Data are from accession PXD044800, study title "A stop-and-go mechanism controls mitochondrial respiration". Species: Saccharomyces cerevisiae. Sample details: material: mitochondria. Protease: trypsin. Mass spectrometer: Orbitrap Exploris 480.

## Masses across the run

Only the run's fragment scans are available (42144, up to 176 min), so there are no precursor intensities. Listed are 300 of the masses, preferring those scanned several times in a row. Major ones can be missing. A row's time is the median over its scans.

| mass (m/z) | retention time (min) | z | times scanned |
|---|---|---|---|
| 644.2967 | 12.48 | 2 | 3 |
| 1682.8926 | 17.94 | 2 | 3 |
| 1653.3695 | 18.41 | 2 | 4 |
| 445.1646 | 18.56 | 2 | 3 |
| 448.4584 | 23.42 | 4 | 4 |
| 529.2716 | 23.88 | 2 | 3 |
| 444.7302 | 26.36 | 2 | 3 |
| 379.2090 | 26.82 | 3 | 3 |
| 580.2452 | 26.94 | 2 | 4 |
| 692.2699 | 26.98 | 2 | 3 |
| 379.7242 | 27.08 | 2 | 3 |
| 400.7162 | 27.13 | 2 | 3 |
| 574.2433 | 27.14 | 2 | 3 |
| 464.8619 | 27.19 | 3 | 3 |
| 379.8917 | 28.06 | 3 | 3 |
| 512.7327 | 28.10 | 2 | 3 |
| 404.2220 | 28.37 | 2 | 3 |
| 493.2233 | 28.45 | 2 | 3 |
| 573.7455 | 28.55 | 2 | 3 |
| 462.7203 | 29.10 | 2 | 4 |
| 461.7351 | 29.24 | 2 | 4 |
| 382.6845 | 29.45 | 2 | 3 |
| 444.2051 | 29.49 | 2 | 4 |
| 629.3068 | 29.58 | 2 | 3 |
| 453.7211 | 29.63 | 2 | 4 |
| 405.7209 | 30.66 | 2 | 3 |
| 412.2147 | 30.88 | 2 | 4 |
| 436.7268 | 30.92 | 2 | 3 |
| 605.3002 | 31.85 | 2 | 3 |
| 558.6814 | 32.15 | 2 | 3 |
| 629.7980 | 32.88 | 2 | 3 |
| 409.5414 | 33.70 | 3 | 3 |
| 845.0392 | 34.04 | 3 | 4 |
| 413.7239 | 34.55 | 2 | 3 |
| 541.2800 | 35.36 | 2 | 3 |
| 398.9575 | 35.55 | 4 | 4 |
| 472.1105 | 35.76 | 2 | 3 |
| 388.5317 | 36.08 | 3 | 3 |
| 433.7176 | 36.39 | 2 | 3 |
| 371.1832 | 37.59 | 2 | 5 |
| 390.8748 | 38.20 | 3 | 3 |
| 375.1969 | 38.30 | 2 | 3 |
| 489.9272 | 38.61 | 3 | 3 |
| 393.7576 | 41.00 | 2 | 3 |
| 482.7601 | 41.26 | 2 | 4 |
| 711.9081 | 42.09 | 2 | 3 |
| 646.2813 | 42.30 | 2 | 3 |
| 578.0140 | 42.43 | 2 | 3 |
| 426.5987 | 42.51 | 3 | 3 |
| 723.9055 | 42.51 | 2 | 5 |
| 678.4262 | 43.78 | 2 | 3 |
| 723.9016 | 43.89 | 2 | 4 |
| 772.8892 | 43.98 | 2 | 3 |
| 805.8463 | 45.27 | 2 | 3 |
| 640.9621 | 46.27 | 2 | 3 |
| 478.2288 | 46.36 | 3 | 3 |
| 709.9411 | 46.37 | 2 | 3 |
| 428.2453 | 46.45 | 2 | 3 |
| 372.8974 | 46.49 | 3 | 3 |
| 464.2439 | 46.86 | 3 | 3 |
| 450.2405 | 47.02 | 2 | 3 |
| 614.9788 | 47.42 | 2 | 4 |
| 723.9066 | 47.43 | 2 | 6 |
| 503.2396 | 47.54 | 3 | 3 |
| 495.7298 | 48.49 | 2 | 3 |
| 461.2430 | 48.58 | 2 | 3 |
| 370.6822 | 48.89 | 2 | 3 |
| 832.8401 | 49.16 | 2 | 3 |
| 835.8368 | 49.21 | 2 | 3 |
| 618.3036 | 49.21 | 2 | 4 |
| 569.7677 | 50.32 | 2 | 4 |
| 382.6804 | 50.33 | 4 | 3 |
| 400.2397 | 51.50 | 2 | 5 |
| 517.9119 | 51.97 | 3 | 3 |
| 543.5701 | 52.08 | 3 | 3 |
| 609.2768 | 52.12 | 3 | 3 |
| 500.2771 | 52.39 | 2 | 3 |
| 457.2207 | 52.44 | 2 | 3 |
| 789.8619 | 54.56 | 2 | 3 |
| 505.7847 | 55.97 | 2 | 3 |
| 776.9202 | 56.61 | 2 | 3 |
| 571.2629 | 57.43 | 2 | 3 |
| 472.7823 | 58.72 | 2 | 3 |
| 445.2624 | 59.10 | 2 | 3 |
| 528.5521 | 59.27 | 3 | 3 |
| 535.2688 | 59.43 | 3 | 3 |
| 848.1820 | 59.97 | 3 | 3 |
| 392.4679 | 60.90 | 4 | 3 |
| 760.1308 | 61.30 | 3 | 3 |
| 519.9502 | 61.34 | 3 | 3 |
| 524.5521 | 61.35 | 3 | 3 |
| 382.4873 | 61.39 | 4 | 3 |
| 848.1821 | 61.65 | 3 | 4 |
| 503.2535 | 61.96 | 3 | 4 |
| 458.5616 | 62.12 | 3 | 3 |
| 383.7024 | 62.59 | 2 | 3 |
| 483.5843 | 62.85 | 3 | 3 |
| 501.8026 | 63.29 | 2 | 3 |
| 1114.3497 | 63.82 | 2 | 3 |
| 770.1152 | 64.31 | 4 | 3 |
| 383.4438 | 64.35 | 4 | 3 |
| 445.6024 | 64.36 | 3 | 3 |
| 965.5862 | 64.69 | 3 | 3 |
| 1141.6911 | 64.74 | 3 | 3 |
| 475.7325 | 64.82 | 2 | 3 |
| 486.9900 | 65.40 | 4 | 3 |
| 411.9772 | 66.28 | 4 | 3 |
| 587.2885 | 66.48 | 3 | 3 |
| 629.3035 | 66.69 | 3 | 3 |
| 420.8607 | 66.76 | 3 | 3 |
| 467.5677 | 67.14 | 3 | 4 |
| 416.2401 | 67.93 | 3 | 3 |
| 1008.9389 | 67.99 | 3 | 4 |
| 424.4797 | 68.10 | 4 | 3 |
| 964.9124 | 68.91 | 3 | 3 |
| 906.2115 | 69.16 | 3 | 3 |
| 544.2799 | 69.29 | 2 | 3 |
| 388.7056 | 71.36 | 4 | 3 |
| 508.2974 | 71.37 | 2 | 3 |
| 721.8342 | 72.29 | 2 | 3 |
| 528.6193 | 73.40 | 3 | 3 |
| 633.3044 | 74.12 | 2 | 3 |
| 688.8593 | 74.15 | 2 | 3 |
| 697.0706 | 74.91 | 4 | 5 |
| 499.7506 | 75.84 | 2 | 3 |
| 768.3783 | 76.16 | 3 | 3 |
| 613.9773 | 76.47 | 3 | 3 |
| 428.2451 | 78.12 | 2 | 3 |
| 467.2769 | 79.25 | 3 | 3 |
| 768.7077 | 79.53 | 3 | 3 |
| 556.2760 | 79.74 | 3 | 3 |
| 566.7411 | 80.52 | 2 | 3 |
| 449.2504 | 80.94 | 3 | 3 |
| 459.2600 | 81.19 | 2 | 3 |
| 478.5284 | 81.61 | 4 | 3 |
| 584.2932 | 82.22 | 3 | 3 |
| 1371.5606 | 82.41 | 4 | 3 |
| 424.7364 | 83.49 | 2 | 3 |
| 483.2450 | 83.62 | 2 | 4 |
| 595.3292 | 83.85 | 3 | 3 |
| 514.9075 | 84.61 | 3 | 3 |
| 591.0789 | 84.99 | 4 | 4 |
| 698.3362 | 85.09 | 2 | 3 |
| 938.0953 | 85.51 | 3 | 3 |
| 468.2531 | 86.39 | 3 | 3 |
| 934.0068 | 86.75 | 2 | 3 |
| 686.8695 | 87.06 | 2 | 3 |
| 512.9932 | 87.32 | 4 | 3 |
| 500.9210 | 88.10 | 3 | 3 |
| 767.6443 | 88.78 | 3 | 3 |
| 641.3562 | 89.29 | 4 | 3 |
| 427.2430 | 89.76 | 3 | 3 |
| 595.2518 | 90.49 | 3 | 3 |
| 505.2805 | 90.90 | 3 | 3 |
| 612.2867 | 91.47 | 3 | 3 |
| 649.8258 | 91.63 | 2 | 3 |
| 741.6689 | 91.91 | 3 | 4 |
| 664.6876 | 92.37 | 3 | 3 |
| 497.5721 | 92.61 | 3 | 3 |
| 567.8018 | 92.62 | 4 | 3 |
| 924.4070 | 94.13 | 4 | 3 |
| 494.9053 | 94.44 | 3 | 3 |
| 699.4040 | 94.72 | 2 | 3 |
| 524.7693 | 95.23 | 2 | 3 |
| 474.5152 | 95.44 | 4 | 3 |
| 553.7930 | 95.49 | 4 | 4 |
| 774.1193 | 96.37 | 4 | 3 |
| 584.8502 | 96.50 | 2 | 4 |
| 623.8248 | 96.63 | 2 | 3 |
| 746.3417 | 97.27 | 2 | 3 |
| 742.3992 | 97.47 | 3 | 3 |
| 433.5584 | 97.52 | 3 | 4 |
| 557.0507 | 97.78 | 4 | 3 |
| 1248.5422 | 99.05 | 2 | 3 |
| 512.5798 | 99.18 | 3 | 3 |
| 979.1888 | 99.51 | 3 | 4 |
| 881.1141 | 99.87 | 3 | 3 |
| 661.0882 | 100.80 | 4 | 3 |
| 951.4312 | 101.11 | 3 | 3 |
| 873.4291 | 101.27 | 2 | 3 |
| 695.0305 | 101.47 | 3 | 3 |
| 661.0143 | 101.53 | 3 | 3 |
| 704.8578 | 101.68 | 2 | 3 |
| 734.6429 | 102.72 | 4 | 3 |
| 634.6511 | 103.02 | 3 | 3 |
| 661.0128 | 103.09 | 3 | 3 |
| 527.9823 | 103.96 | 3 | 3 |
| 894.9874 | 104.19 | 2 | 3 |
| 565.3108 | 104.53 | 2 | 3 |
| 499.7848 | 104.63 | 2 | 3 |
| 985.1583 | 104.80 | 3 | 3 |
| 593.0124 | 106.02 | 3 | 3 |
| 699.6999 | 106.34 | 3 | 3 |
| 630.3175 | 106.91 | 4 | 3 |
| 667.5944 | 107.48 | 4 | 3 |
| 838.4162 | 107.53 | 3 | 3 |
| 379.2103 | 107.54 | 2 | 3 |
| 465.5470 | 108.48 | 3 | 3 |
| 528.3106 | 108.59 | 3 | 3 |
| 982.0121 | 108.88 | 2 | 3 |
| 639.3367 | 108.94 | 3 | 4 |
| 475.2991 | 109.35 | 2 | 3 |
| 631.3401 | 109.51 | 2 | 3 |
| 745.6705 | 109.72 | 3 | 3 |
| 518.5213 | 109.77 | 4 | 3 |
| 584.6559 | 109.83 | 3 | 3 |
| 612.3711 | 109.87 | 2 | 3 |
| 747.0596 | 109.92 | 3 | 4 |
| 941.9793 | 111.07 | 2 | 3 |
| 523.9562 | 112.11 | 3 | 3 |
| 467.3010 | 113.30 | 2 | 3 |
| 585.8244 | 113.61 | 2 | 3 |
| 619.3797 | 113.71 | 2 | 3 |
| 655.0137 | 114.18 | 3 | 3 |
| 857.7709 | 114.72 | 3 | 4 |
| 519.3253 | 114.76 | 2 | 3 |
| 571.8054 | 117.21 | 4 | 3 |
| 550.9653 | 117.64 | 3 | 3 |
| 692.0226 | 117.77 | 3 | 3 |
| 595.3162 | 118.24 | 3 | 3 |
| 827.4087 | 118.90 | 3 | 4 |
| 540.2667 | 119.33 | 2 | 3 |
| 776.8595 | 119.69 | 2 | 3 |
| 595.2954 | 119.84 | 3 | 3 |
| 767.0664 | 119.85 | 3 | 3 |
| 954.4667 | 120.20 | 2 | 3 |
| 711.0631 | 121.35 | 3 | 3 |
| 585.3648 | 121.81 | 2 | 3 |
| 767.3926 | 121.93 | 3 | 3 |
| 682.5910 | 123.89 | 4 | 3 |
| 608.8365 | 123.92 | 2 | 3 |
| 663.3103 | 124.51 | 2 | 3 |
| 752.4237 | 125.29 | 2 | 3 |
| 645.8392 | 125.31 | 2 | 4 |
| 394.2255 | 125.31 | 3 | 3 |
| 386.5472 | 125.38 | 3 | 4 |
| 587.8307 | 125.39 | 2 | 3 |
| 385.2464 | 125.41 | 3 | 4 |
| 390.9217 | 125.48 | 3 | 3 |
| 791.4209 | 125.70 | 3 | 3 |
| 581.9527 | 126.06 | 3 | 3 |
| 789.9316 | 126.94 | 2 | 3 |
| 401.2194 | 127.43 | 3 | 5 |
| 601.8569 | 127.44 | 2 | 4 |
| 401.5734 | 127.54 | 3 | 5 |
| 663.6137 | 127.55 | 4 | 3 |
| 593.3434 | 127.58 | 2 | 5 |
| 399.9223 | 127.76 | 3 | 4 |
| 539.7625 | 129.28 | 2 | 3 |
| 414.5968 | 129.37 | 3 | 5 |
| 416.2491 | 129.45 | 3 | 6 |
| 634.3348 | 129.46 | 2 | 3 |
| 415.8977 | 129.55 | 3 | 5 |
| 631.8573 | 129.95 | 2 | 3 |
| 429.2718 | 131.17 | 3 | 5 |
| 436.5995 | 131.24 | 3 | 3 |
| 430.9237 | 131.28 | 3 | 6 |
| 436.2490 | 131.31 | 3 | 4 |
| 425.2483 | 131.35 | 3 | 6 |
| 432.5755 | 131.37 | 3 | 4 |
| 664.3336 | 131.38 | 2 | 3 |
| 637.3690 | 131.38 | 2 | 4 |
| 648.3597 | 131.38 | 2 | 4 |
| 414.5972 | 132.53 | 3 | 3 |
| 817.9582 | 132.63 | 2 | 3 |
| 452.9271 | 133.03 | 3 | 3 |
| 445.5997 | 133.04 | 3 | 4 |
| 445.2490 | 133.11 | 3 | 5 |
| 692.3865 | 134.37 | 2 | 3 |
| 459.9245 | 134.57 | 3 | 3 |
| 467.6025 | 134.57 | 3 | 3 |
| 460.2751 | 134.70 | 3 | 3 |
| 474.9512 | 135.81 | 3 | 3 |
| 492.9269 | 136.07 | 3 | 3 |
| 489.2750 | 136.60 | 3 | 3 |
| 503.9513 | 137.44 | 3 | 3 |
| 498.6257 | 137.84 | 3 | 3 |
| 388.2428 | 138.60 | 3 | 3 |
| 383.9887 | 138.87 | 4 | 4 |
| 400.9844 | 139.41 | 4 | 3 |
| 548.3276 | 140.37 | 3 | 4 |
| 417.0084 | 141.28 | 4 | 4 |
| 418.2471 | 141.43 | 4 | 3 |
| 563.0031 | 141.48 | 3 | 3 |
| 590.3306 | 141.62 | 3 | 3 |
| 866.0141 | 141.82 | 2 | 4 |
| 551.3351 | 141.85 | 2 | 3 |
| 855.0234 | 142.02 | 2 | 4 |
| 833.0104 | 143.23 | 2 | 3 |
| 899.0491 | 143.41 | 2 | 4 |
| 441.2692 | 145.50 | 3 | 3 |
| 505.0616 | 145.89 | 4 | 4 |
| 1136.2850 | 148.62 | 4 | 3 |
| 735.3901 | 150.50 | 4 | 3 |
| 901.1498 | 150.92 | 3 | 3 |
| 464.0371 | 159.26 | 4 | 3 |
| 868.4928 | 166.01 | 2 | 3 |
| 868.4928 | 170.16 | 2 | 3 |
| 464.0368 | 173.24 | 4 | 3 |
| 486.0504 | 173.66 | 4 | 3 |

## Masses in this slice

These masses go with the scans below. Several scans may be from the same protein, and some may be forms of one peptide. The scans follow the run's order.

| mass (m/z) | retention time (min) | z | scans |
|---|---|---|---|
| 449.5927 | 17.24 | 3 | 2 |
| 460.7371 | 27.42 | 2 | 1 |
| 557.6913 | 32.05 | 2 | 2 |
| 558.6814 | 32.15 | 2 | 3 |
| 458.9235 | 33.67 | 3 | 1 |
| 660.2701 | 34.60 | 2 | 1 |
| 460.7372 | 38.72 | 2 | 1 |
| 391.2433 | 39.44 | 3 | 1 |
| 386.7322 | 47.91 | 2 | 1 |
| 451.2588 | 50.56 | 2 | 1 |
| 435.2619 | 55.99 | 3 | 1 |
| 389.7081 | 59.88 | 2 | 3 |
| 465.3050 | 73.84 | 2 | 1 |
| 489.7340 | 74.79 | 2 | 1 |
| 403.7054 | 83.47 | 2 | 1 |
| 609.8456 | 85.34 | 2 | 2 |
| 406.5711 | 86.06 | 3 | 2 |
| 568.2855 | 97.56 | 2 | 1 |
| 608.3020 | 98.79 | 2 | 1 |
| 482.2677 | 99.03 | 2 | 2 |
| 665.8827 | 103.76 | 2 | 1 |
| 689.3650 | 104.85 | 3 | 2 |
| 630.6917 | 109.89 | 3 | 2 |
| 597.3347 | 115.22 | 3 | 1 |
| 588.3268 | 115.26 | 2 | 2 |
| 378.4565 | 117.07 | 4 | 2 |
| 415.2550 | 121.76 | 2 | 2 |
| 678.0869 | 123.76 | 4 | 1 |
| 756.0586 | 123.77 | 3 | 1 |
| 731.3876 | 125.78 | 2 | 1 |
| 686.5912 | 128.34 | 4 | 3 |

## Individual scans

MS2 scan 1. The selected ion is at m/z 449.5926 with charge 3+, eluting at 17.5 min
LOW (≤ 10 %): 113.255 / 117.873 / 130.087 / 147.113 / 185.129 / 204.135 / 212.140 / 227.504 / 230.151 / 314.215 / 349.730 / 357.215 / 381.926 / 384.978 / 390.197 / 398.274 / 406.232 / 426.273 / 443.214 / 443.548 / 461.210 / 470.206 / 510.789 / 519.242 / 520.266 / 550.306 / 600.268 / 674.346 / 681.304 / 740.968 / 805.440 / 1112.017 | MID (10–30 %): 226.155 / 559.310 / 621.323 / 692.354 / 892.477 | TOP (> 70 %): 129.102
Top hit: TKPKSIATNTGTK
How sure: very strong
Source protein: Prohibitin-1 (PHB1, P40961)
Assignments:
ion	m/z
y1-H2O	129.102
y9	892.477
y7	692.354
y11²⁺	559.310
internal KP	226.155
y6	621.323
y1	147.113
b2	230.151
y5	520.266
b2-H2O	212.140
y7-H2O	674.346
y8	805.440
y10²⁺	510.789
internal IA	185.129
y1-NH3	130.087
b11²⁺	550.306
internal PKSI	426.273
y4	406.232

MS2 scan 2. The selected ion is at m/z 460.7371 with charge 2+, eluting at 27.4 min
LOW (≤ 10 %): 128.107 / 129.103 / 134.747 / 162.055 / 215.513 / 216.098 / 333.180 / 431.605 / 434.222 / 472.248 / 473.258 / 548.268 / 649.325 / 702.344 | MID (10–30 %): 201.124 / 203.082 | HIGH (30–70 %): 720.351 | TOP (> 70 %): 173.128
Top hit: SIATNTGT[+27.9949]K
How sure: moderate
Competing matches: SIATNT[+27.9949]GTK, very weak
Source protein: Prohibitin-1 (PHB1, P40961)
Assignments, taking the likeliest candidate:
ion	m/z
a2	173.128
y7	720.351
b2	201.124
y5	548.268
y7-H2O	702.344
y6	649.325
y3	333.180
y4	434.222
y1-H2O	129.103
internal TN	216.098

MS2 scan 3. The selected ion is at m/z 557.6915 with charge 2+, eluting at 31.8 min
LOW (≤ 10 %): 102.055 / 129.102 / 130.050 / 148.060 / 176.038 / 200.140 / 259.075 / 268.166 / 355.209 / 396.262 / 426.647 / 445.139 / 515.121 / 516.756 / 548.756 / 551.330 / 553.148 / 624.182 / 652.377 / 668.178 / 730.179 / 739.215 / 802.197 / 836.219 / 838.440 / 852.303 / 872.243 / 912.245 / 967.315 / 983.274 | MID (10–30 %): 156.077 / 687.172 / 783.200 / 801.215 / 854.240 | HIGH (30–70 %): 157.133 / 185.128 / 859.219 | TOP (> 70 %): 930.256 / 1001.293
Top hit: IAAGDGDDDDE, carrying a sodium ion in place of a proton (+21.982 Da) at an undetermined site
How sure: strong
Source protein: Cytochrome b-c1 complex subunit 9, mitochondrial (QCR9, P22289)
Assignments:
ion	m/z
y9	930.256
y10	1001.293
a2	157.133
b2	185.128
y8	859.219
y6	687.172
y7	802.197
y1	148.060
y9-H2O	912.245
y4	515.121
b10	967.315
y10-H2O	983.274
b9	852.303
immonium E	102.055
y1-H2O	130.050

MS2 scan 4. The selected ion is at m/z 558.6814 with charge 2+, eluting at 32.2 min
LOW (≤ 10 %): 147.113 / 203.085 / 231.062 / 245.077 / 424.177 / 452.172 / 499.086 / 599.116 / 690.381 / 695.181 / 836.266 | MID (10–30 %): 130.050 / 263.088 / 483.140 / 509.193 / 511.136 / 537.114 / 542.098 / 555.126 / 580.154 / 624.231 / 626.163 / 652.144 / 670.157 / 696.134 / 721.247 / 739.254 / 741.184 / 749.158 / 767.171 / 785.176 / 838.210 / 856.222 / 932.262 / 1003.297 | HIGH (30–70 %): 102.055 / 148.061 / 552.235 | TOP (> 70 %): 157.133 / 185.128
Top hit: no confident match

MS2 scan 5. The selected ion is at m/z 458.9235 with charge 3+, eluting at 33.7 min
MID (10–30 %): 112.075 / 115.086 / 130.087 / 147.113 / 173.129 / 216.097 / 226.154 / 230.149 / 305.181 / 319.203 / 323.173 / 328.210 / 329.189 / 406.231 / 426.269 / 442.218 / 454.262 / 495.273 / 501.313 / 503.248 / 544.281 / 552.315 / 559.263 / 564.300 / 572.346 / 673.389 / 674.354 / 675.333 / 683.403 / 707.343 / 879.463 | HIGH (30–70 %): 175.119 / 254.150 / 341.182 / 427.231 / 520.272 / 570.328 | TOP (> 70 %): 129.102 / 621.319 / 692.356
Compared with scan 1, the neutral mass is about 27.99 Da heavier. Recurring here: that scan's b2, y1, y4, y5, y6 and y7. Shifted by that mass, divided by the ion's charge: that scan's b11²⁺ to 564.300.
Top hit: TKPK[+27.9949]SIATNTGTK
How sure: moderate
Source protein: Prohibitin-1 (PHB1, P40961), if the peptide is right
Assignments:
ion	m/z
y1-H2O	129.102
y6	621.319
y7	692.356
internal PK[+27.9949]	254.150
y5	520.272
internal PK[+27.9949]S	341.182
b5	570.328
y4	406.231
y1	147.113
y7-H2O	674.354
b2	230.149
internal TN	216.097
b11²⁺	564.300
b6	683.403
internal KP	226.154
internal PK[+27.9949]S-H2O	323.173
y3	305.181
y5-NH3	503.248
y1-NH3	130.087
b5-H2O	552.315
y7-NH3	675.333
internal PK[+27.9949]SI	454.262

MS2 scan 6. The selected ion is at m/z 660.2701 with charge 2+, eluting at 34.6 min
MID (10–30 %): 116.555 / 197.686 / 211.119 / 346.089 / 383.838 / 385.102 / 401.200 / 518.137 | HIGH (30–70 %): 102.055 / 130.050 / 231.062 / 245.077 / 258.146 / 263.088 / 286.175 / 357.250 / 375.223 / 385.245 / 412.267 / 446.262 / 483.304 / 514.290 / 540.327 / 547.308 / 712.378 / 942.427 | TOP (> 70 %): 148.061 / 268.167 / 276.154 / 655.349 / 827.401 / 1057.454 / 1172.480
Against scan 3, the neutral mass is about 205.16 Da heavier. Shared peaks include scan 3's y1. Moved by the same mass: scan 3's b9 to 1057.454 (b11 here), b10 to 1172.480 (b12 here).
Top hit: ARIAAGDGDDDDE
How sure: very strong
Source protein: Cytochrome b-c1 complex subunit 9, mitochondrial (QCR9, P22289)
Assignments:
ion	m/z
b12	1172.480
b11	1057.454
b7	655.349
y1	148.061
b9	827.401
b10	942.427
y2	263.088
b4	412.267
b5	483.304
b8	712.378
immonium E	102.055
y1-H2O	130.050
b6	540.327
internal DD	231.062
y2-H2O	245.077
b2-NH3	211.119
internal DDD	346.089

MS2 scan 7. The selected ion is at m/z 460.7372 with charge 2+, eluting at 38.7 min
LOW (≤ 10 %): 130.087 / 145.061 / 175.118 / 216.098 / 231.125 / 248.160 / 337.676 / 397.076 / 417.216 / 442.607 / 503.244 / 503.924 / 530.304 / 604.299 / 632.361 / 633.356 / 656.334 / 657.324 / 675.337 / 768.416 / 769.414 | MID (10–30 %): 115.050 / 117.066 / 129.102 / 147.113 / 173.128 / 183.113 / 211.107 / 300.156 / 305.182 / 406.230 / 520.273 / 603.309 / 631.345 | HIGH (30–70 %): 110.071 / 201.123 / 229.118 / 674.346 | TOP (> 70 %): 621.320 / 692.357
Compared with scan 1, the neutral mass is about 426.30 Da lighter. Recurring here: that scan's y1, y4, y5, y6 and y7.
Top hit: [+27.9949]-SIATNTGTK
How sure: strong
Source protein: Prohibitin-1 (PHB1, P40961)
Assignments:
ion	m/z
y7	692.357
y6	621.320
b2	229.118
a2	201.123
y7-H2O	674.346
y5	520.273
y1-H2O	129.102
y4	406.230
y3	305.182
y6-H2O	603.309
b3	300.156
y1	147.113
b2-H2O	211.107
y2	248.160
internal TN	216.098
y6-NH3	604.299
y5-NH3	503.244
y7-NH3	675.337
y7-H2O²⁺	337.676
y1-NH3	130.087

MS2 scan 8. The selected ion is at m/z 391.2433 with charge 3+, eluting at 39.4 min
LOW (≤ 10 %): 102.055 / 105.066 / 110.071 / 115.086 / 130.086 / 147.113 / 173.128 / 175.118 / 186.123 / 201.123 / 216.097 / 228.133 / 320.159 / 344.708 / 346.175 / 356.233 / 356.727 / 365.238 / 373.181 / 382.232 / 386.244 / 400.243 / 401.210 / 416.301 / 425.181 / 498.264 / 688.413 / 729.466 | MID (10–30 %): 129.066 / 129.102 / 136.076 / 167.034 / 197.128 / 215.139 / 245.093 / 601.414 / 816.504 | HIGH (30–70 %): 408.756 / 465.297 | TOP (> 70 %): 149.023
Top hit: EIISQK[+57.0215]IRK
How sure: strong
Source protein: Prohibitin-1 (PHB1, P40961)
Assignments:
ion	m/z
y6²⁺	408.756
y7²⁺	465.297
y1-H2O	129.102
y6	816.504
y4	601.414
a2	215.139
y1	147.113
y3	416.301
internal SQK[+57.0215]	401.210
y5-NH3²⁺	356.727
y5	729.466
y1-NH3	130.086
y5²⁺	365.238
a1	102.055
y6-NH3²⁺	400.243

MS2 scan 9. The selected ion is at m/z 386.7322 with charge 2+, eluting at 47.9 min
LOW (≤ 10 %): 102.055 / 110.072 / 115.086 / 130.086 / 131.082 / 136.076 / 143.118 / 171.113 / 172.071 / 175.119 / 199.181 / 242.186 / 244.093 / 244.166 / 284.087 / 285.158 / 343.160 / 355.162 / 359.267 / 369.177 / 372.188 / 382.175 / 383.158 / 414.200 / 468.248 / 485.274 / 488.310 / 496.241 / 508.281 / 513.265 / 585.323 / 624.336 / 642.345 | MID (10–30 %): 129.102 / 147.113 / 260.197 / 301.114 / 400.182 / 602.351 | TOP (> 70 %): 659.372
Top hit: IGNEVLK
How sure: very strong
Source protein: Prohibitin-1 (PHB1, P40961) (or a close relative)
Assignments:
ion	m/z
y6	659.372
internal GNE	301.114
y2	260.197
internal GNEV	400.182
y1	147.113
y1-H2O	129.102
y5	602.351
b2	171.113
y1-NH3	130.086
internal GN	172.071
internal NEV	343.160
b5	513.265
y3	359.267
y6-NH3	642.345
internal NE	244.093
a2	143.118
b4	414.200
a5	485.274
y4	488.310
b5-NH3	496.241
y2-H2O	242.186
immonium E	102.055
y5-NH3	585.323
b3	285.158

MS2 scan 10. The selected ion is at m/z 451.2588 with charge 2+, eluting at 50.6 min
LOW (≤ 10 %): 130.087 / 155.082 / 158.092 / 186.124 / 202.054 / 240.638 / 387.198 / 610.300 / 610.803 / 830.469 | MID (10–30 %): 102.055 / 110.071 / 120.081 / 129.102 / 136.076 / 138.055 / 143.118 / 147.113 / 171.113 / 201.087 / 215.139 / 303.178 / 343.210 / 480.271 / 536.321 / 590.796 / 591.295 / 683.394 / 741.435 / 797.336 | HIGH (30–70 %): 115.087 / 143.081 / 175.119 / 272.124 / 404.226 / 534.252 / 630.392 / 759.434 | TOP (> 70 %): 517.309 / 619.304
Top hit: AAELITQR
How sure: very strong
Source protein: Prohibitin-1 (PHB1, P40961)
Assignments:
ion	m/z
y4	517.309
y5	630.392
y6	759.434
b2	143.081
y3	404.226
y1	175.119
a2	115.087
b3	272.124
immonium E	102.055
internal IT	215.139
y2	303.178
internal AE	201.087
y1-NH3	158.092
y3-NH3	387.198
y7	830.469

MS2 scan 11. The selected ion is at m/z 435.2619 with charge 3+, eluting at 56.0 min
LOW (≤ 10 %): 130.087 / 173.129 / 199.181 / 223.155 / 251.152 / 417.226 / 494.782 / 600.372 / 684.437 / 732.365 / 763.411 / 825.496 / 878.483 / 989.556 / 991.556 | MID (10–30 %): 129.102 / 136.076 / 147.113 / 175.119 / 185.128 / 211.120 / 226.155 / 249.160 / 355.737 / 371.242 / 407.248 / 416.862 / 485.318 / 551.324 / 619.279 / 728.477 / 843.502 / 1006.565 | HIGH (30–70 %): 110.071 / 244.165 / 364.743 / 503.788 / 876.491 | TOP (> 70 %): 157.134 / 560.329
Top hit: AIIYDVRTKPK
How sure: very strong
Source protein: Prohibitin-1 (PHB1, P40961)
Assignments:
ion	m/z
a2	157.134
y9²⁺	560.329
y8²⁺	503.788
y6²⁺	364.743
y2	244.165
y1-H2O	129.102
y8	1006.565
y7	843.502
b2	185.128
immonium Y	136.076
y9-H2O²⁺	551.324
y6	728.477
y6-H2O²⁺	355.737
y2-H2O	226.155
y1	147.113
internal VRTK	485.318
y8-H2O²⁺	494.782
y1-NH3	130.087
y7-H2O	825.496

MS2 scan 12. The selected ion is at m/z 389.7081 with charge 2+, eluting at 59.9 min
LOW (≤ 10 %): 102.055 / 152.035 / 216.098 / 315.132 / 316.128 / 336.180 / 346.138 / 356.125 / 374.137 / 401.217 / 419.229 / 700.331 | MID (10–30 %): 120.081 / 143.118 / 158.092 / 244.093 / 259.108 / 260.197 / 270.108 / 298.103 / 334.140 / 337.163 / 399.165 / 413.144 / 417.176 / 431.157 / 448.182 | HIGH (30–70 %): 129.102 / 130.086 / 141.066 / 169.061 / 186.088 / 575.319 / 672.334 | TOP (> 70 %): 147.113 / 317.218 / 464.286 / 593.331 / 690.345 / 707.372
Top hit: ANEFGIK
How sure: very strong
Source protein: Prohibitin-1 (PHB1, P40961)
Assignments:
ion	m/z
y1	147.113
y6	707.372
y3	317.218
y6-NH3	690.345
y4	464.286
y5	593.331
b2-NH3	169.061
b2	186.088
y1-NH3	130.086
y1-H2O	129.102
y5-H2O	575.319
y2	260.197
immonium F	120.081
internal EFG	334.140
internal NE	244.093
b3-NH3	298.103
internal NEFG	448.182
a2	158.092
immonium E	102.055
b3	315.132
internal EFG-H2O	316.128
internal NE-CO	216.098

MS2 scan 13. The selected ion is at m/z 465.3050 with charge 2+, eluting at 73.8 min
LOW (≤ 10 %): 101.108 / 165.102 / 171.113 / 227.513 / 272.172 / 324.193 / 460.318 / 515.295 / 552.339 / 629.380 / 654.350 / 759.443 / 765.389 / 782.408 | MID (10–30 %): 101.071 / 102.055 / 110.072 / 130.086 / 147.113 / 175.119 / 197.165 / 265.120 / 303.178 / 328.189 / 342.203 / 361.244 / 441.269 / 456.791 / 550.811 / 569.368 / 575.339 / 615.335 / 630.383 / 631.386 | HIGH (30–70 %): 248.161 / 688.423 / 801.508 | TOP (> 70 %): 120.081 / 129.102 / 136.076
Top hit: KLIDVITK
How sure: very strong
Source protein: Prohibitin-1 (PHB1, P40961)
Assignments:
ion	m/z
y1-H2O	129.102
y6	688.423
y7	801.508
y2	248.161
y1	147.113
internal LIDV	441.269
y1-NH3	130.086
b5	569.368
p-NH3²⁺	456.791
internal IDV	328.189
y3	361.244
y5	575.339
internal LID	342.203
a1	101.108
y4	460.318
b5-NH3	552.339

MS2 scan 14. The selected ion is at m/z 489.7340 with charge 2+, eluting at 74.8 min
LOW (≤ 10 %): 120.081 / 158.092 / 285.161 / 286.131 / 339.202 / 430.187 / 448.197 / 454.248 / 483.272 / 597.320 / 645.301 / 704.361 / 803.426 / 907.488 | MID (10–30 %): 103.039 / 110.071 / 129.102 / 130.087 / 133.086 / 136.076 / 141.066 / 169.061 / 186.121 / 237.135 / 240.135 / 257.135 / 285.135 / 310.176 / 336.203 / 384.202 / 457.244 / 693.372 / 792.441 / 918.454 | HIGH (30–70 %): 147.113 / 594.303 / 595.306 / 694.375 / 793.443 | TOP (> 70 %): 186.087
Top hit: M[+15.9949]SFSSLYK
How sure: strong
Source protein: Cytochrome b-c1 complex subunit 9, mitochondrial (QCR9, P22289)
Assignments:
ion	m/z
y1	147.113
y1-H2O	129.102
immonium Y	136.076
y1-NH3	130.087
y2	310.176
y5	597.320
immonium F	120.081

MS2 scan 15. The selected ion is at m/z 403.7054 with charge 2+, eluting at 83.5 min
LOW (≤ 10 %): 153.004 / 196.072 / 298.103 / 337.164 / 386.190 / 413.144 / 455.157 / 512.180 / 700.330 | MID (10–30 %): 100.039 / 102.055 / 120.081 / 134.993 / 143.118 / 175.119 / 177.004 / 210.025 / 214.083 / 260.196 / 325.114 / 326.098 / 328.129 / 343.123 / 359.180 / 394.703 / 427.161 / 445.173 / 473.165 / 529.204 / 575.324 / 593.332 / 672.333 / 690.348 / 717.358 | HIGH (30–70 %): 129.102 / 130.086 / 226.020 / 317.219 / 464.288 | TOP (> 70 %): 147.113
Against scan 12, this peptide measures about 27.99 Da heavier. Shared peaks include that scan's y1, y2, y3, y4 and y5. Shifted by that mass: scan 12's b2 to 214.083, b3 to 343.123.
Top hit: [+27.9949]-ANEFGIK
How sure: strong
Source protein: Prohibitin-1 (PHB1, P40961)
Assignments:
ion	m/z
y1	147.113
y3	317.219
y1-NH3	130.086
y4	464.288
y1-H2O	129.102
b2	214.083
y5	593.332
immonium F	120.081
b3-H2O	325.114
y6-NH3	690.348
b1	100.039
b3	343.123
b3-NH3	326.098
p-H2O²⁺	394.703
y2	260.196
b4-NH3	473.165
b5-H2O	529.204
y5-H2O	575.324
immonium E	102.055
b2-H2O	196.072

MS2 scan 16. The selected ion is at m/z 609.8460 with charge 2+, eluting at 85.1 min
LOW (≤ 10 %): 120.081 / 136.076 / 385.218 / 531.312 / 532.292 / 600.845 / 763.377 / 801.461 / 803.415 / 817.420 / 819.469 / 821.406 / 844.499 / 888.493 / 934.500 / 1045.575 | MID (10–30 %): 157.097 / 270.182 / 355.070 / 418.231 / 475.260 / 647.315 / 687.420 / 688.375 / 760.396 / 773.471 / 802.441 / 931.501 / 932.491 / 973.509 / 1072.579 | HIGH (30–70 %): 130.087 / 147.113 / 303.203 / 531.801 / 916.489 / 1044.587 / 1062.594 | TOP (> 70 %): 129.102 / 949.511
Top hit: GVIFDRIN[+0.9840]GVK
How sure: very strong
Source protein: Prohibitin-1 (PHB1, P40961)
Assignments:
ion	m/z
y8	949.511
a2	129.102
b8	916.489
y9	1062.594
y1	147.113
y9²⁺	531.801
y9-H2O	1044.587
y3	303.203
y1-NH3	130.087
y7	802.441
b9	973.509
b10	1072.579
b2	157.097
b6	688.375
y8²⁺	475.260
b3	270.182
y4	418.231
y8-H2O	931.501
y6	687.420
a7	773.471
y8-NH3	932.491
b7	801.461
immonium F	120.081
a8	888.493
p-H2O²⁺	600.845
y9-NH3	1045.575
internal DRI	385.218
y5	531.312

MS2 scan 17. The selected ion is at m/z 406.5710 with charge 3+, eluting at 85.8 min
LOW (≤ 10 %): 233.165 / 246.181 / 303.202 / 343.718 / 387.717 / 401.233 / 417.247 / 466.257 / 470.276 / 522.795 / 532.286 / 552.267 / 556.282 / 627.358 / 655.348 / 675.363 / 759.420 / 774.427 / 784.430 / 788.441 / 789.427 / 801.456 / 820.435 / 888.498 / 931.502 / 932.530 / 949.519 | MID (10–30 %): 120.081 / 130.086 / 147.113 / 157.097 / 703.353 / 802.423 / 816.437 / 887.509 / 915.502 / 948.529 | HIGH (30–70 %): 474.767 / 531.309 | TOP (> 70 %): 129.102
Against scan 16, the neutral mass is about 0.99 Da lighter. Recurring here: that scan's b2, b7, y1 and y3. Shifted by that mass, divided by the ion's charge: that scan's b8 to 915.502, y8 to 948.529, y8²⁺ to 474.767, y9²⁺ to 531.309.
Top hit: GVIFDRINGVK
How sure: very strong
Source protein: Prohibitin-1 (PHB1, P40961)
Assignments:
ion	m/z
a2	129.102
y8²⁺	474.767
y9²⁺	531.309
y1	147.113
y1-NH3	130.086
a8	887.509
immonium F	120.081
b2	157.097
y8	948.529
b8	915.502
b7²⁺	401.233
b7	801.456
y6²⁺	343.718
y8-NH3²⁺	466.257
y3	303.202
y8-NH3	931.502
b7-NH3	784.430
internal IFDR	532.286
y9-NH3²⁺	522.795
b4	417.247
y2	246.181

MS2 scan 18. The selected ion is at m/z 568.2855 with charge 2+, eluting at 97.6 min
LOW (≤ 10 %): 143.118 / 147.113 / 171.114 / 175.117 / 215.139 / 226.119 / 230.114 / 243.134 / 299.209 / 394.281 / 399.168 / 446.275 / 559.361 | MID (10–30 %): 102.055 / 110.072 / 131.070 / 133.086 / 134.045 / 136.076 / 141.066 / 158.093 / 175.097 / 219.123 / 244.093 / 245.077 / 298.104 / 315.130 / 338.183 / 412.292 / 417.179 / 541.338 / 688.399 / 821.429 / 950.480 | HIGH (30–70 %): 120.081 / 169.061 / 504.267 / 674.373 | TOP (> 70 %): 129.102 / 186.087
Compared with scan 12, this peptide measures about 357.15 Da heavier. Shared peaks include that scan's b2 and b3. Shifted by that mass: that scan's y1 to 504.267 (y4 here), y3 to 674.373 (y6 here), y5 to 950.480 (y8 here).
Top hit: ANEFGIKLED
How sure: very strong
Source protein: Prohibitin-1 (PHB1, P40961)
Assignments:
ion	m/z
b2	186.087
y4	504.267
y6	674.373
immonium F	120.081
b2-NH3	169.061
b3	315.130
internal GIKL	412.292
y2-H2O	245.077
b3-NH3	298.104
immonium E	102.055
y8	950.480
y1	134.045
a2	158.093
internal NE	244.093
internal GI-CO	143.118
internal GIK	299.209
internal LE	243.134
internal LE-CO	215.139
internal GI	171.114
internal FGIK	446.275

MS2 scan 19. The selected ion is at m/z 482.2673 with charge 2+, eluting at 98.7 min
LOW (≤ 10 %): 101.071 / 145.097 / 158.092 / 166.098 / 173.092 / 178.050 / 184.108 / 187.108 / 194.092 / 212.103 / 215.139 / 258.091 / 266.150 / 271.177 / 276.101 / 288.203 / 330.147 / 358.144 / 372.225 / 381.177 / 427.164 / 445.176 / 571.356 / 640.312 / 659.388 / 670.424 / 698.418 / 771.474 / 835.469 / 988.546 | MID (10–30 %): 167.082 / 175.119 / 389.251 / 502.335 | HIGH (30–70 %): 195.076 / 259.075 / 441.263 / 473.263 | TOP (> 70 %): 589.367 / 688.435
Top hit: QM[+15.9949]VSLTLR
How sure: very strong
Source protein: Prohibitin-1 (PHB1, P40961)
Assignments:
ion	m/z
y6	688.435
y5	589.367
p-H2O²⁺	473.263
b2-NH3	259.075
y4	502.335
y3	389.251
y1	175.119
a1	101.071
y7-CH4SO	771.474
b2	276.101
y2	288.203
b2-H2O	258.091
b3-NH3	358.144
b4-NH3	445.176
y5-H2O	571.356
y3-NH3	372.225
y6-H2O	670.424
y2-NH3	271.177
y7	835.469
internal VS	187.108
y1-NH3	158.092
internal LT	215.139
b2-CH4SO	212.103

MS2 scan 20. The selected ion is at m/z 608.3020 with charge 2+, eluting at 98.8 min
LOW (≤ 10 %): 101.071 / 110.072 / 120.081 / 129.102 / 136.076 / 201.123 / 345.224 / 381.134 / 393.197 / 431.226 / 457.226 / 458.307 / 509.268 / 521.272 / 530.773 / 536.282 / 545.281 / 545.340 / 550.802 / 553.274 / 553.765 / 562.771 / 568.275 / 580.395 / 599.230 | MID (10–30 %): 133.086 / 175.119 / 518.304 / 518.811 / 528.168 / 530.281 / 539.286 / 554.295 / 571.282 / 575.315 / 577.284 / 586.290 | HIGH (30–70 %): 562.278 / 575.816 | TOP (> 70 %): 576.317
Top hit: DLQM[+15.9949]VSLTLR, carrying an aluminium ion in place of three protons (+23.958 Da) at an undetermined site
How sure: very weak
Source protein: Prohibitin-1 (PHB1, P40961), if the peptide is right
Assignments:
ion	m/z
y1	175.119
b4	528.168
b3	381.134
immonium Q	101.071

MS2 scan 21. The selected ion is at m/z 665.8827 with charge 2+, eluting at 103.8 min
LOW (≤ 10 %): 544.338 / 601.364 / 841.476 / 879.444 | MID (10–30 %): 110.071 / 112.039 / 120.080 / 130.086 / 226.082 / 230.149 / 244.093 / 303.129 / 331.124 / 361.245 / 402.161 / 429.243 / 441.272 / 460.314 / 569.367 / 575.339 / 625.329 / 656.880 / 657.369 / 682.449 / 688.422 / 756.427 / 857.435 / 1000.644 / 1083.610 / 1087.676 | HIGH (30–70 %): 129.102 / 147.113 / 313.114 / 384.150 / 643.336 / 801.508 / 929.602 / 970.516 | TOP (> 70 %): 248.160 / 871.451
Relative to scan 13, this peptide measures about 401.16 Da heavier. Recurring here: that scan's y1, y2, y3, y4, y5, y6 and y7. Shifted by that mass: that scan's b5 to 970.516 (b9 here).
Top hit: [+42.0106]-SNSAKLIDVITK
How sure: very strong
Source protein: Prohibitin-1 (PHB1, P40961)
Assignments:
ion	m/z
y2	248.160
b8	871.451
y1-H2O	129.102
y1	147.113
y7	801.508
b3-H2O	313.114
b4-H2O	384.150
y8	929.602
b9	970.516
b6	643.336
y6	688.422
y4	460.314
y1-NH3	130.086
b3	331.124
y2-H2O	230.149
b7	756.427
b2-H2O	226.082
y9	1000.644
p-H2O²⁺	656.880
y3	361.245
y5	575.339
b4	402.161
b6-H2O	625.329
a3	303.129
p-NH3²⁺	657.369
b10	1083.610
y10	1087.676
internal LIDV	441.272
b2	244.093
y11²⁺	601.364
y10²⁺	544.338

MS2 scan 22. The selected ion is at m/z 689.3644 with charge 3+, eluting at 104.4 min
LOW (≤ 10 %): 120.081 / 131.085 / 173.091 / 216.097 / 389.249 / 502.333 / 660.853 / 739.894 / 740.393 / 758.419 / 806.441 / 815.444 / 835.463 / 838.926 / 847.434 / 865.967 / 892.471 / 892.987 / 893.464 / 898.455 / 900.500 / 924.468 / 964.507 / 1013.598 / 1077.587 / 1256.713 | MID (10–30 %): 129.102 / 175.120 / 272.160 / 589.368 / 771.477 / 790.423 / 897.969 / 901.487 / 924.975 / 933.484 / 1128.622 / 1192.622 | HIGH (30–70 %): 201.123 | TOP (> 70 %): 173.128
Relative to scan 19, this peptide measures about 1102.55 Da heavier. Recurring here: that scan's y1, y3, y4, y5 and y7.
Top hit: SIATNTGTKDLQ[+0.9840]M[+15.9949]VSLTLR
How sure: very strong
Source protein: Prohibitin-1 (PHB1, P40961)
Assignments:
ion	m/z
a2	173.128
b2	201.123
y5	589.368
y17²⁺	933.484
y17-CH4SO²⁺	901.487
y16²⁺	897.969
y10-CH4SO	1128.622
y10	1192.622
y17-NH3²⁺	924.975
y14²⁺	790.423
y1	175.120
b3	272.160
y15²⁺	847.434
y17-H2O²⁺	924.468
y13²⁺ M+1	740.393
internal AT	173.091
y13²⁺	739.894
y7	835.463
y14-CH4SO²⁺	758.419
y16-CH4SO²⁺	865.967
y15-CH4SO²⁺	815.444
y9-CH4SO	1013.598
y11²⁺	660.853
y8	964.507
y11-CH4SO	1256.713
internal TN	216.097
y3	389.249
y4	502.333
y15-NH3²⁺	838.926
y9	1077.587

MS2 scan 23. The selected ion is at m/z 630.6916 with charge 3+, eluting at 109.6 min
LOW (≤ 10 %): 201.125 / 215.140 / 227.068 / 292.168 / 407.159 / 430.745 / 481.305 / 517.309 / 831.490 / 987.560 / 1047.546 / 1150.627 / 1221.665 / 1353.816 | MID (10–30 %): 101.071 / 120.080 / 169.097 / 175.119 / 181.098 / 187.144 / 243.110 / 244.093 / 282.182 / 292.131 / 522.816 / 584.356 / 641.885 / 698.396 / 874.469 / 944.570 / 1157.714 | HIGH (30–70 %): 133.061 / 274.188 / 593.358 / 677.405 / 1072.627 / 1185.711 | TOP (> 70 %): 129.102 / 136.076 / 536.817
Top hit: VLHRPEVLQLPAIYQN
How sure: strong
Source protein: Prohibitin-1 (PHB1, P40961)
Assignments:
ion	m/z
immonium Y	136.076
b9²⁺	536.817
b10²⁺	593.358
b10	1185.711
b12²⁺	677.405
b9	1072.627
y1	133.061
internal PA	169.097
b11²⁺	641.885
b8	944.570
y2-NH3	244.093
immonium Q	101.071
a10	1157.714
y2-H2O	243.110
b10-H2O²⁺	584.356
internal YQ	292.131
internal LPA	282.182
y3-NH3	407.159
b7	831.490

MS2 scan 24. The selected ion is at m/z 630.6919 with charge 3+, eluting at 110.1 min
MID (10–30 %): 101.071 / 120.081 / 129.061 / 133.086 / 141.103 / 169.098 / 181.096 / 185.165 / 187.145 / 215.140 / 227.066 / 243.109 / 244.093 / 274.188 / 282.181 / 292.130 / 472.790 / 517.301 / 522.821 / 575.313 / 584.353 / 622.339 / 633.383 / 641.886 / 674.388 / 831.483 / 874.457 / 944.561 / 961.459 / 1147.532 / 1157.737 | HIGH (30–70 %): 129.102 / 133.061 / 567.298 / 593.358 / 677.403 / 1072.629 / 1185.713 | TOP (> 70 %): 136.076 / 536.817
Same precursor as scan 23. The peaks in common include scan 23's b8, b9, b9²⁺, b10, b10²⁺, b11²⁺, b12²⁺ and y1.
Top hit: VLHRPEVLQLPAIYQN
How sure: strong
Source protein: Prohibitin-1 (PHB1, P40961)
Assignments:
ion	m/z
immonium Y	136.076
b9²⁺	536.817
b10²⁺	593.358
b10	1185.713
y1	133.061
b9	1072.629
b12²⁺	677.403
internal PA	169.098
immonium Q	101.071
internal LPA	282.181
y2-H2O	243.109
internal YQ	292.130
y2-NH3	244.093
b10-H2O²⁺	584.353
b8	944.561
a2	185.165
internal PA-CO	141.103
b7	831.483
b8²⁺	472.790
b11²⁺	641.886

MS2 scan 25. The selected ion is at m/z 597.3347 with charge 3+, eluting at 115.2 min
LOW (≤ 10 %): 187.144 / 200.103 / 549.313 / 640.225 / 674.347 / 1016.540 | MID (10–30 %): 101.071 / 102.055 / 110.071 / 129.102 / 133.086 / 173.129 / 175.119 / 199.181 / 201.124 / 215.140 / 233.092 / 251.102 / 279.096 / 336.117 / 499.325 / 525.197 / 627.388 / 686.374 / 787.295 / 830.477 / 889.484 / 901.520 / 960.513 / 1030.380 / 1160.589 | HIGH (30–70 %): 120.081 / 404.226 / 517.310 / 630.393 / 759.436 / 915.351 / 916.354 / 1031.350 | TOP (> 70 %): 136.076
Relative to scan 10, the neutral mass is about 888.48 Da heavier. Recurring here: that scan's y1, y3, y4, y5, y6 and y7. Shifted by that mass: scan 10's b3 to 1160.589 (b11 here).
Top hit: KSIVAQFDAAELITQR
How sure: strong
Source protein: Prohibitin-1 (PHB1, P40961)
Assignments:
ion	m/z
y4	517.310
y5	630.393
y3	404.226
immonium F	120.081
y6	759.436
y1	175.119
b8	889.484
immonium E	102.055
y7	830.477
b11	1160.589
b9	960.513
y8	901.520
internal SI	201.124
b6	627.388
immonium Q	101.071
b5	499.325
internal IT	215.140
internal SI-CO	173.129
internal IT-CO	187.144
y9	1016.540
internal AQ	200.103

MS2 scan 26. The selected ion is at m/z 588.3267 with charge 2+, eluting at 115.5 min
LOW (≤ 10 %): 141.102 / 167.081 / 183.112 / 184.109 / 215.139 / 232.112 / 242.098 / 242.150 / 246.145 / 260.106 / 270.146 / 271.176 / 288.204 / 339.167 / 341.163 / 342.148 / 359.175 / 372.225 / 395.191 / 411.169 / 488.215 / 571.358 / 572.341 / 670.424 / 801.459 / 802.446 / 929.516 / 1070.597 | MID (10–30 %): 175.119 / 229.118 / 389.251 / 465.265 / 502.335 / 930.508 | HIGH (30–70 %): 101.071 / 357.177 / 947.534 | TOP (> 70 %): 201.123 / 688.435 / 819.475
Relative to scan 19, this peptide measures about 212.12 Da heavier. The peaks in common include scan 19's y1, y2, y3, y4 and y6. Shifted by that mass: that scan's b2 to 488.215 (b4 here).
Top hit: DLQMVSLTLR
How sure: very strong
Source protein: Prohibitin-1 (PHB1, P40961)
Assignments:
ion	m/z
y7	819.475
a2	201.123
y6	688.435
y8	947.534
immonium Q	101.071
b3	357.177
y8-H2O²⁺	465.265
b2	229.118
y8-NH3	930.508
y1	175.119
y4	502.335
y3	389.251
b4	488.215
y2	288.204
internal LQ	242.150
b3-H2O	339.167
y3-NH3	372.225
internal QM-CO	232.112
internal QM	260.106
y8-H2O	929.516
y6-H2O	670.424
y7-H2O	801.459
y2-NH3	271.176
y5-H2O	571.358
internal LT	215.139
y7-NH3	802.446
y5-NH3	572.341
internal QMV	359.175

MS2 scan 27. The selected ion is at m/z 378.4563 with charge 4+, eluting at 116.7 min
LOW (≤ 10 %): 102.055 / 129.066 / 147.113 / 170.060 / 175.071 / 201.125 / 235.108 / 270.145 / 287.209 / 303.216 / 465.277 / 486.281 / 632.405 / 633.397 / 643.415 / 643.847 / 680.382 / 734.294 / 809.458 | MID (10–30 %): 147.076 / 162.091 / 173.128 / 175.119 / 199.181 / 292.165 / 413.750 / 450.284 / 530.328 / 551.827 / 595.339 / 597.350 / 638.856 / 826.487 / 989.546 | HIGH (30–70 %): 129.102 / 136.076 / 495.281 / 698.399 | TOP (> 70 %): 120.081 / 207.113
Top hit: SFSSLYKTFFKR
How sure: very strong
Source protein: Cytochrome b-c1 complex subunit 9, mitochondrial (QCR9, P22289)
Assignments:
ion	m/z
immonium F	120.081
a2	207.113
y5	698.399
immonium Y	136.076
y7²⁺	495.281
y6	826.487
internal SL-CO	173.128
y9²⁺	595.339
internal SS-CO	147.076
y1	175.119
y10²⁺	638.856
y4	597.350
y6²⁺	413.750
y3	450.284
y8²⁺	551.827
internal YK	292.165
internal SS	175.071
b2	235.108
internal SL	201.125
y2	303.216
y5-H2O	680.382
y7-H2O²⁺	486.281

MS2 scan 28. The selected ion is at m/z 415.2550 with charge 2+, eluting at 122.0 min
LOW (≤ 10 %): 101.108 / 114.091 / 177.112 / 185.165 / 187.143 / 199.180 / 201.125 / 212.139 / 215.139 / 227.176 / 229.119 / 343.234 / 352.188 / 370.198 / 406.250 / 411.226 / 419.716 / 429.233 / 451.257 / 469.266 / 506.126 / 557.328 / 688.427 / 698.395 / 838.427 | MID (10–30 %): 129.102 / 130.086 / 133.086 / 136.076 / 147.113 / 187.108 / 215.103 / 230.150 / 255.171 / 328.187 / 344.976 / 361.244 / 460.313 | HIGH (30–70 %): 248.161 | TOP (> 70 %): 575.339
Relative to scan 13, this peptide measures about 100.10 Da lighter. Shared peaks include scan 13's y1, y2, y3, y4, y5 and y6. Moved by the same mass: scan 13's b5 to 469.266 (b4 here).
Top hit: [+27.9949]-LIDVITK
How sure: moderate
Source protein: Prohibitin-1 (PHB1, P40961) (or a close relative), if the peptide is right
Assignments:
ion	m/z
y5	575.339
y2	248.161
y3	361.244
y1	147.113
internal DV	215.103
y4	460.313
b2	255.171
internal IDV	328.187
y1-H2O	129.102
y2-H2O	230.150
internal DV-CO	187.108
y1-NH3	130.086
a2	227.176
internal DVIT	429.233
b3	370.198
internal IT	215.139
internal ID	229.119
y5-H2O	557.328
y6	688.427
p-H2O²⁺	406.250
internal ID-CO	201.125
b4-H2O	451.257
a1	114.091
y3-H2O	343.234
internal IT-CO	187.143
b3-H2O	352.188
immonium K	101.108
b4	469.266

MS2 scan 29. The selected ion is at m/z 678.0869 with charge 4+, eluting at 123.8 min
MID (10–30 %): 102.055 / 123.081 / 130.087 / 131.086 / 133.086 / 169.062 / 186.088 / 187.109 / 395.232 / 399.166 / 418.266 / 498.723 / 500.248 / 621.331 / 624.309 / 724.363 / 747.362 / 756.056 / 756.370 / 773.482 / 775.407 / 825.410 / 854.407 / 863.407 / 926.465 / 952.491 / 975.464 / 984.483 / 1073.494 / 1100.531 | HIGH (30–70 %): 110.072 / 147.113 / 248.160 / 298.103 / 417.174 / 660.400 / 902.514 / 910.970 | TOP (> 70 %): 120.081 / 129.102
Top hit: no reliable match

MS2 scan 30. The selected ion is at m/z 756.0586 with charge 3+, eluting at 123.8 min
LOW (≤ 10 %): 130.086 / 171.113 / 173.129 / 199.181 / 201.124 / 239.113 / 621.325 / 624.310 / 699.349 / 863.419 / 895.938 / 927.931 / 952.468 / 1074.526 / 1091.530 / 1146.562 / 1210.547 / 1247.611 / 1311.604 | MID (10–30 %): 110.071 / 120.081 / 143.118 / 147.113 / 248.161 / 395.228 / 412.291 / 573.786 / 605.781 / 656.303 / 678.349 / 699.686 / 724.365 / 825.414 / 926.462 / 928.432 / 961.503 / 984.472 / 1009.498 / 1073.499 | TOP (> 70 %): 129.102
Top hit: GIKLEDVSITHM[+15.9949]TFGPEFTK
How sure: strong
Source protein: Prohibitin-1 (PHB1, P40961)
Assignments:
ion	m/z
y1-H2O	129.102
y6	678.349
a2	143.118
y8	926.462
immonium H	110.071
y9-CH4SO	1009.498
y1	147.113
y2	248.161
y11²⁺	656.303
y10²⁺	605.781
y7	825.414
y9	1073.499
y16²⁺ M+1	928.432
immonium F	120.081
y3	395.228
b4	412.291
y17²⁺	984.472
y18³⁺ M+1	699.686
y10-CH4SO²⁺	573.786
y10-CH4SO	1146.562
y11-CH4SO	1247.611
y1-NH3	130.086
y5	621.325
y11-CH4SO²⁺	624.310
y16-CH4SO²⁺	895.938
y16²⁺	927.931
y11	1311.604
y15²⁺	863.419
y10	1210.547
internal TH	239.113
y18³⁺	699.349
b2	171.113
internal SI-CO	173.129
internal SI	201.124

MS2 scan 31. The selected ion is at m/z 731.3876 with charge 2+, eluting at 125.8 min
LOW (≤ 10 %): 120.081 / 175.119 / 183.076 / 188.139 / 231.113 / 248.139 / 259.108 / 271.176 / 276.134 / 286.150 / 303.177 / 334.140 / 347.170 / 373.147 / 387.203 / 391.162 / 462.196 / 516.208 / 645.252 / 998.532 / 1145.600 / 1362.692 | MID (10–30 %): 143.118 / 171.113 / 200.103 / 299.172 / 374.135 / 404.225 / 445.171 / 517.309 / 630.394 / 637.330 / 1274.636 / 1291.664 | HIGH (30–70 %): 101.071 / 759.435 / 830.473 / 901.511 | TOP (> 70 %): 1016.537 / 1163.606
Relative to scan 25, this peptide measures about 328.22 Da lighter. Recurring here: scan 25's y1, y3, y4, y5, y6, y7, y8 and y9. Shifted by that mass: scan 25's b6 to 299.172 (b3 here).
Top hit: VAQFDAAELITQR
How sure: very strong
Source protein: Prohibitin-1 (PHB1, P40961)
Assignments:
ion	m/z
y10	1163.606
y9	1016.537
y8	901.511
y7	830.473
immonium Q	101.071
y6	759.435
y11-H2O²⁺	637.330
y5	630.394
b3	299.172
y3	404.225
b2	171.113
y4	517.309
a2	143.118
internal AQ	200.103
y11	1291.664
y11-NH3	1274.636
y1	175.119
internal QF-CO	248.139
y12	1362.692
internal QFD	391.162
y2	303.177
y3-NH3	387.203
internal FDA	334.140
internal QF	276.134
internal AQFD	462.196
immonium F	120.081
y9-H2O	998.532
y10-H2O	1145.600
y2-NH3	286.150
internal AQF	347.170
a3	271.176

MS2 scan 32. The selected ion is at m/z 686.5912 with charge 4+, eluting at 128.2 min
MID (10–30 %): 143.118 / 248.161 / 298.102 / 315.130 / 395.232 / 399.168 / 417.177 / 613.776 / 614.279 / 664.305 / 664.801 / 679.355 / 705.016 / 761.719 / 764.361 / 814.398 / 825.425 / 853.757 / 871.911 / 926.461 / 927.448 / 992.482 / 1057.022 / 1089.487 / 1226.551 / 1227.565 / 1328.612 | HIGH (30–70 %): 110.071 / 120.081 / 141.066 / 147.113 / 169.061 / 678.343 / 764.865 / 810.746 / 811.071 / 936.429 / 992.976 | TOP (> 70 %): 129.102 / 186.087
Against scan 12, this peptide measures about 1964.93 Da heavier. Shared peaks include that scan's b2, b3 and y1.
Top hit: ANEFGIKLEDVSITHM[+31.9898]TFGPEFTK
How sure: strong
Source protein: Prohibitin-1 (PHB1, P40961)
Assignments:
ion	m/z
y1-H2O	129.102
b2	186.087
immonium F	120.081
b2-NH3	169.061
y6	678.343
y1	147.113
immonium H	110.071
y10²⁺ M+1	614.279
y9	1089.487
y2	248.161
b3	315.130
y8	926.461
b3-NH3	298.102
y13²⁺	764.361
y10²⁺	613.776
y7	825.425
y10 M+1	1227.565
y3	395.232
y11²⁺	664.305
y10	1226.551
y17²⁺	992.482

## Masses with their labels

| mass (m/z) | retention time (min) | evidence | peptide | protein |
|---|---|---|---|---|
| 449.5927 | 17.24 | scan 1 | TKPKSIATNTGTK | PHB1 |
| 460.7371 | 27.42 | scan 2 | SIATNTGT[+27.9949]K (site uncertain) | PHB1 |
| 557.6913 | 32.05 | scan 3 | IAAGDGDDDDE with a sodium ion in place of a proton (+21.982 Da) (unlocalised) | QCR9 |
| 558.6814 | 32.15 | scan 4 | not assigned | - |
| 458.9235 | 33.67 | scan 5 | TKPK[+27.9949]SIATNTGTK (uncertain) | PHB1, if the peptide is right |
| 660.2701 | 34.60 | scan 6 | ARIAAGDGDDDDE | QCR9 |
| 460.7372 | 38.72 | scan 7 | [+27.9949]-SIATNTGTK | PHB1 |
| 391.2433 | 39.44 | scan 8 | EIISQK[+57.0215]IRK | PHB1 |
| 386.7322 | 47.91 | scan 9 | IGNEVLK | PHB1 (or a close relative) |
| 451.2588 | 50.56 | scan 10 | AAELITQR | PHB1 |
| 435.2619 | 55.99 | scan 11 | AIIYDVRTKPK | PHB1 |
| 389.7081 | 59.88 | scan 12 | ANEFGIK | PHB1 |
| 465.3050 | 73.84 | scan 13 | KLIDVITK | PHB1 |
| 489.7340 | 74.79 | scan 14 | M[+15.9949]SFSSLYK | QCR9 |
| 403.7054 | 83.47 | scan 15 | [+27.9949]-ANEFGIK | PHB1 |
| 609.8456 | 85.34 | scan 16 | GVIFDRIN[+0.9840]GVK | PHB1 |
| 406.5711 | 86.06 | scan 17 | GVIFDRINGVK | PHB1 |
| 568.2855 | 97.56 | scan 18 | ANEFGIKLED | PHB1 |
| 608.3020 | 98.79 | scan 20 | DLQM[+15.9949]VSLTLR plus an aluminium ion in place of three protons (+23.958 Da), site not determined (only a guess) | PHB1, if the peptide is right |
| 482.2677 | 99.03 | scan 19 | QM[+15.9949]VSLTLR | PHB1 |
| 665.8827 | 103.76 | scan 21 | [+42.0106]-SNSAKLIDVITK | PHB1 |
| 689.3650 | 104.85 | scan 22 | SIATNTGTKDLQ[+0.9840]M[+15.9949]VSLTLR | PHB1 |
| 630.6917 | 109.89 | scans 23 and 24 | VLHRPEVLQLPAIYQN | PHB1 |
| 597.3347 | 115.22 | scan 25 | KSIVAQFDAAELITQR | PHB1 |
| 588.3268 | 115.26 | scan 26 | DLQMVSLTLR | PHB1 |
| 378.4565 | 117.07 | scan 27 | SFSSLYKTFFKR | QCR9 |
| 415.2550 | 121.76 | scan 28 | [+27.9949]-LIDVITK (uncertain) | PHB1 (or a close relative), if the peptide is right |
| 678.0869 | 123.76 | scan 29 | not assigned | - |
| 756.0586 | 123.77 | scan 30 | GIKLEDVSITHM[+15.9949]TFGPEFTK | PHB1 |
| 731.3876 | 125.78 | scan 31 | VAQFDAAELITQR | PHB1 |
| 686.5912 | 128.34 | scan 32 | ANEFGIKLEDVSITHM[+31.9898]TFGPEFTK | PHB1 |

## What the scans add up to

- Scans 1, 2, 7, 8, 9, 10, 11, 12, 13, 15, 16, 17, 18, 19, 21, 22, 23, 24, 25, 26, 30, 31 and 32: 19 peptides of Prohibitin-1 (PHB1, P40961). These scans cover residues 2-13, 38-48, 66-111, 124-154 and 160-183 of its 287 residues. 1 of the peptides could also come from a close relative. Scans 5, 20 and 28 may belong here too.
- Scans 3, 6, 14 and 27: 4 peptides of Cytochrome b-c1 complex subunit 9, mitochondrial (QCR9, P22289). These scans cover residues 1-13 and 54-66 of its 66 residues.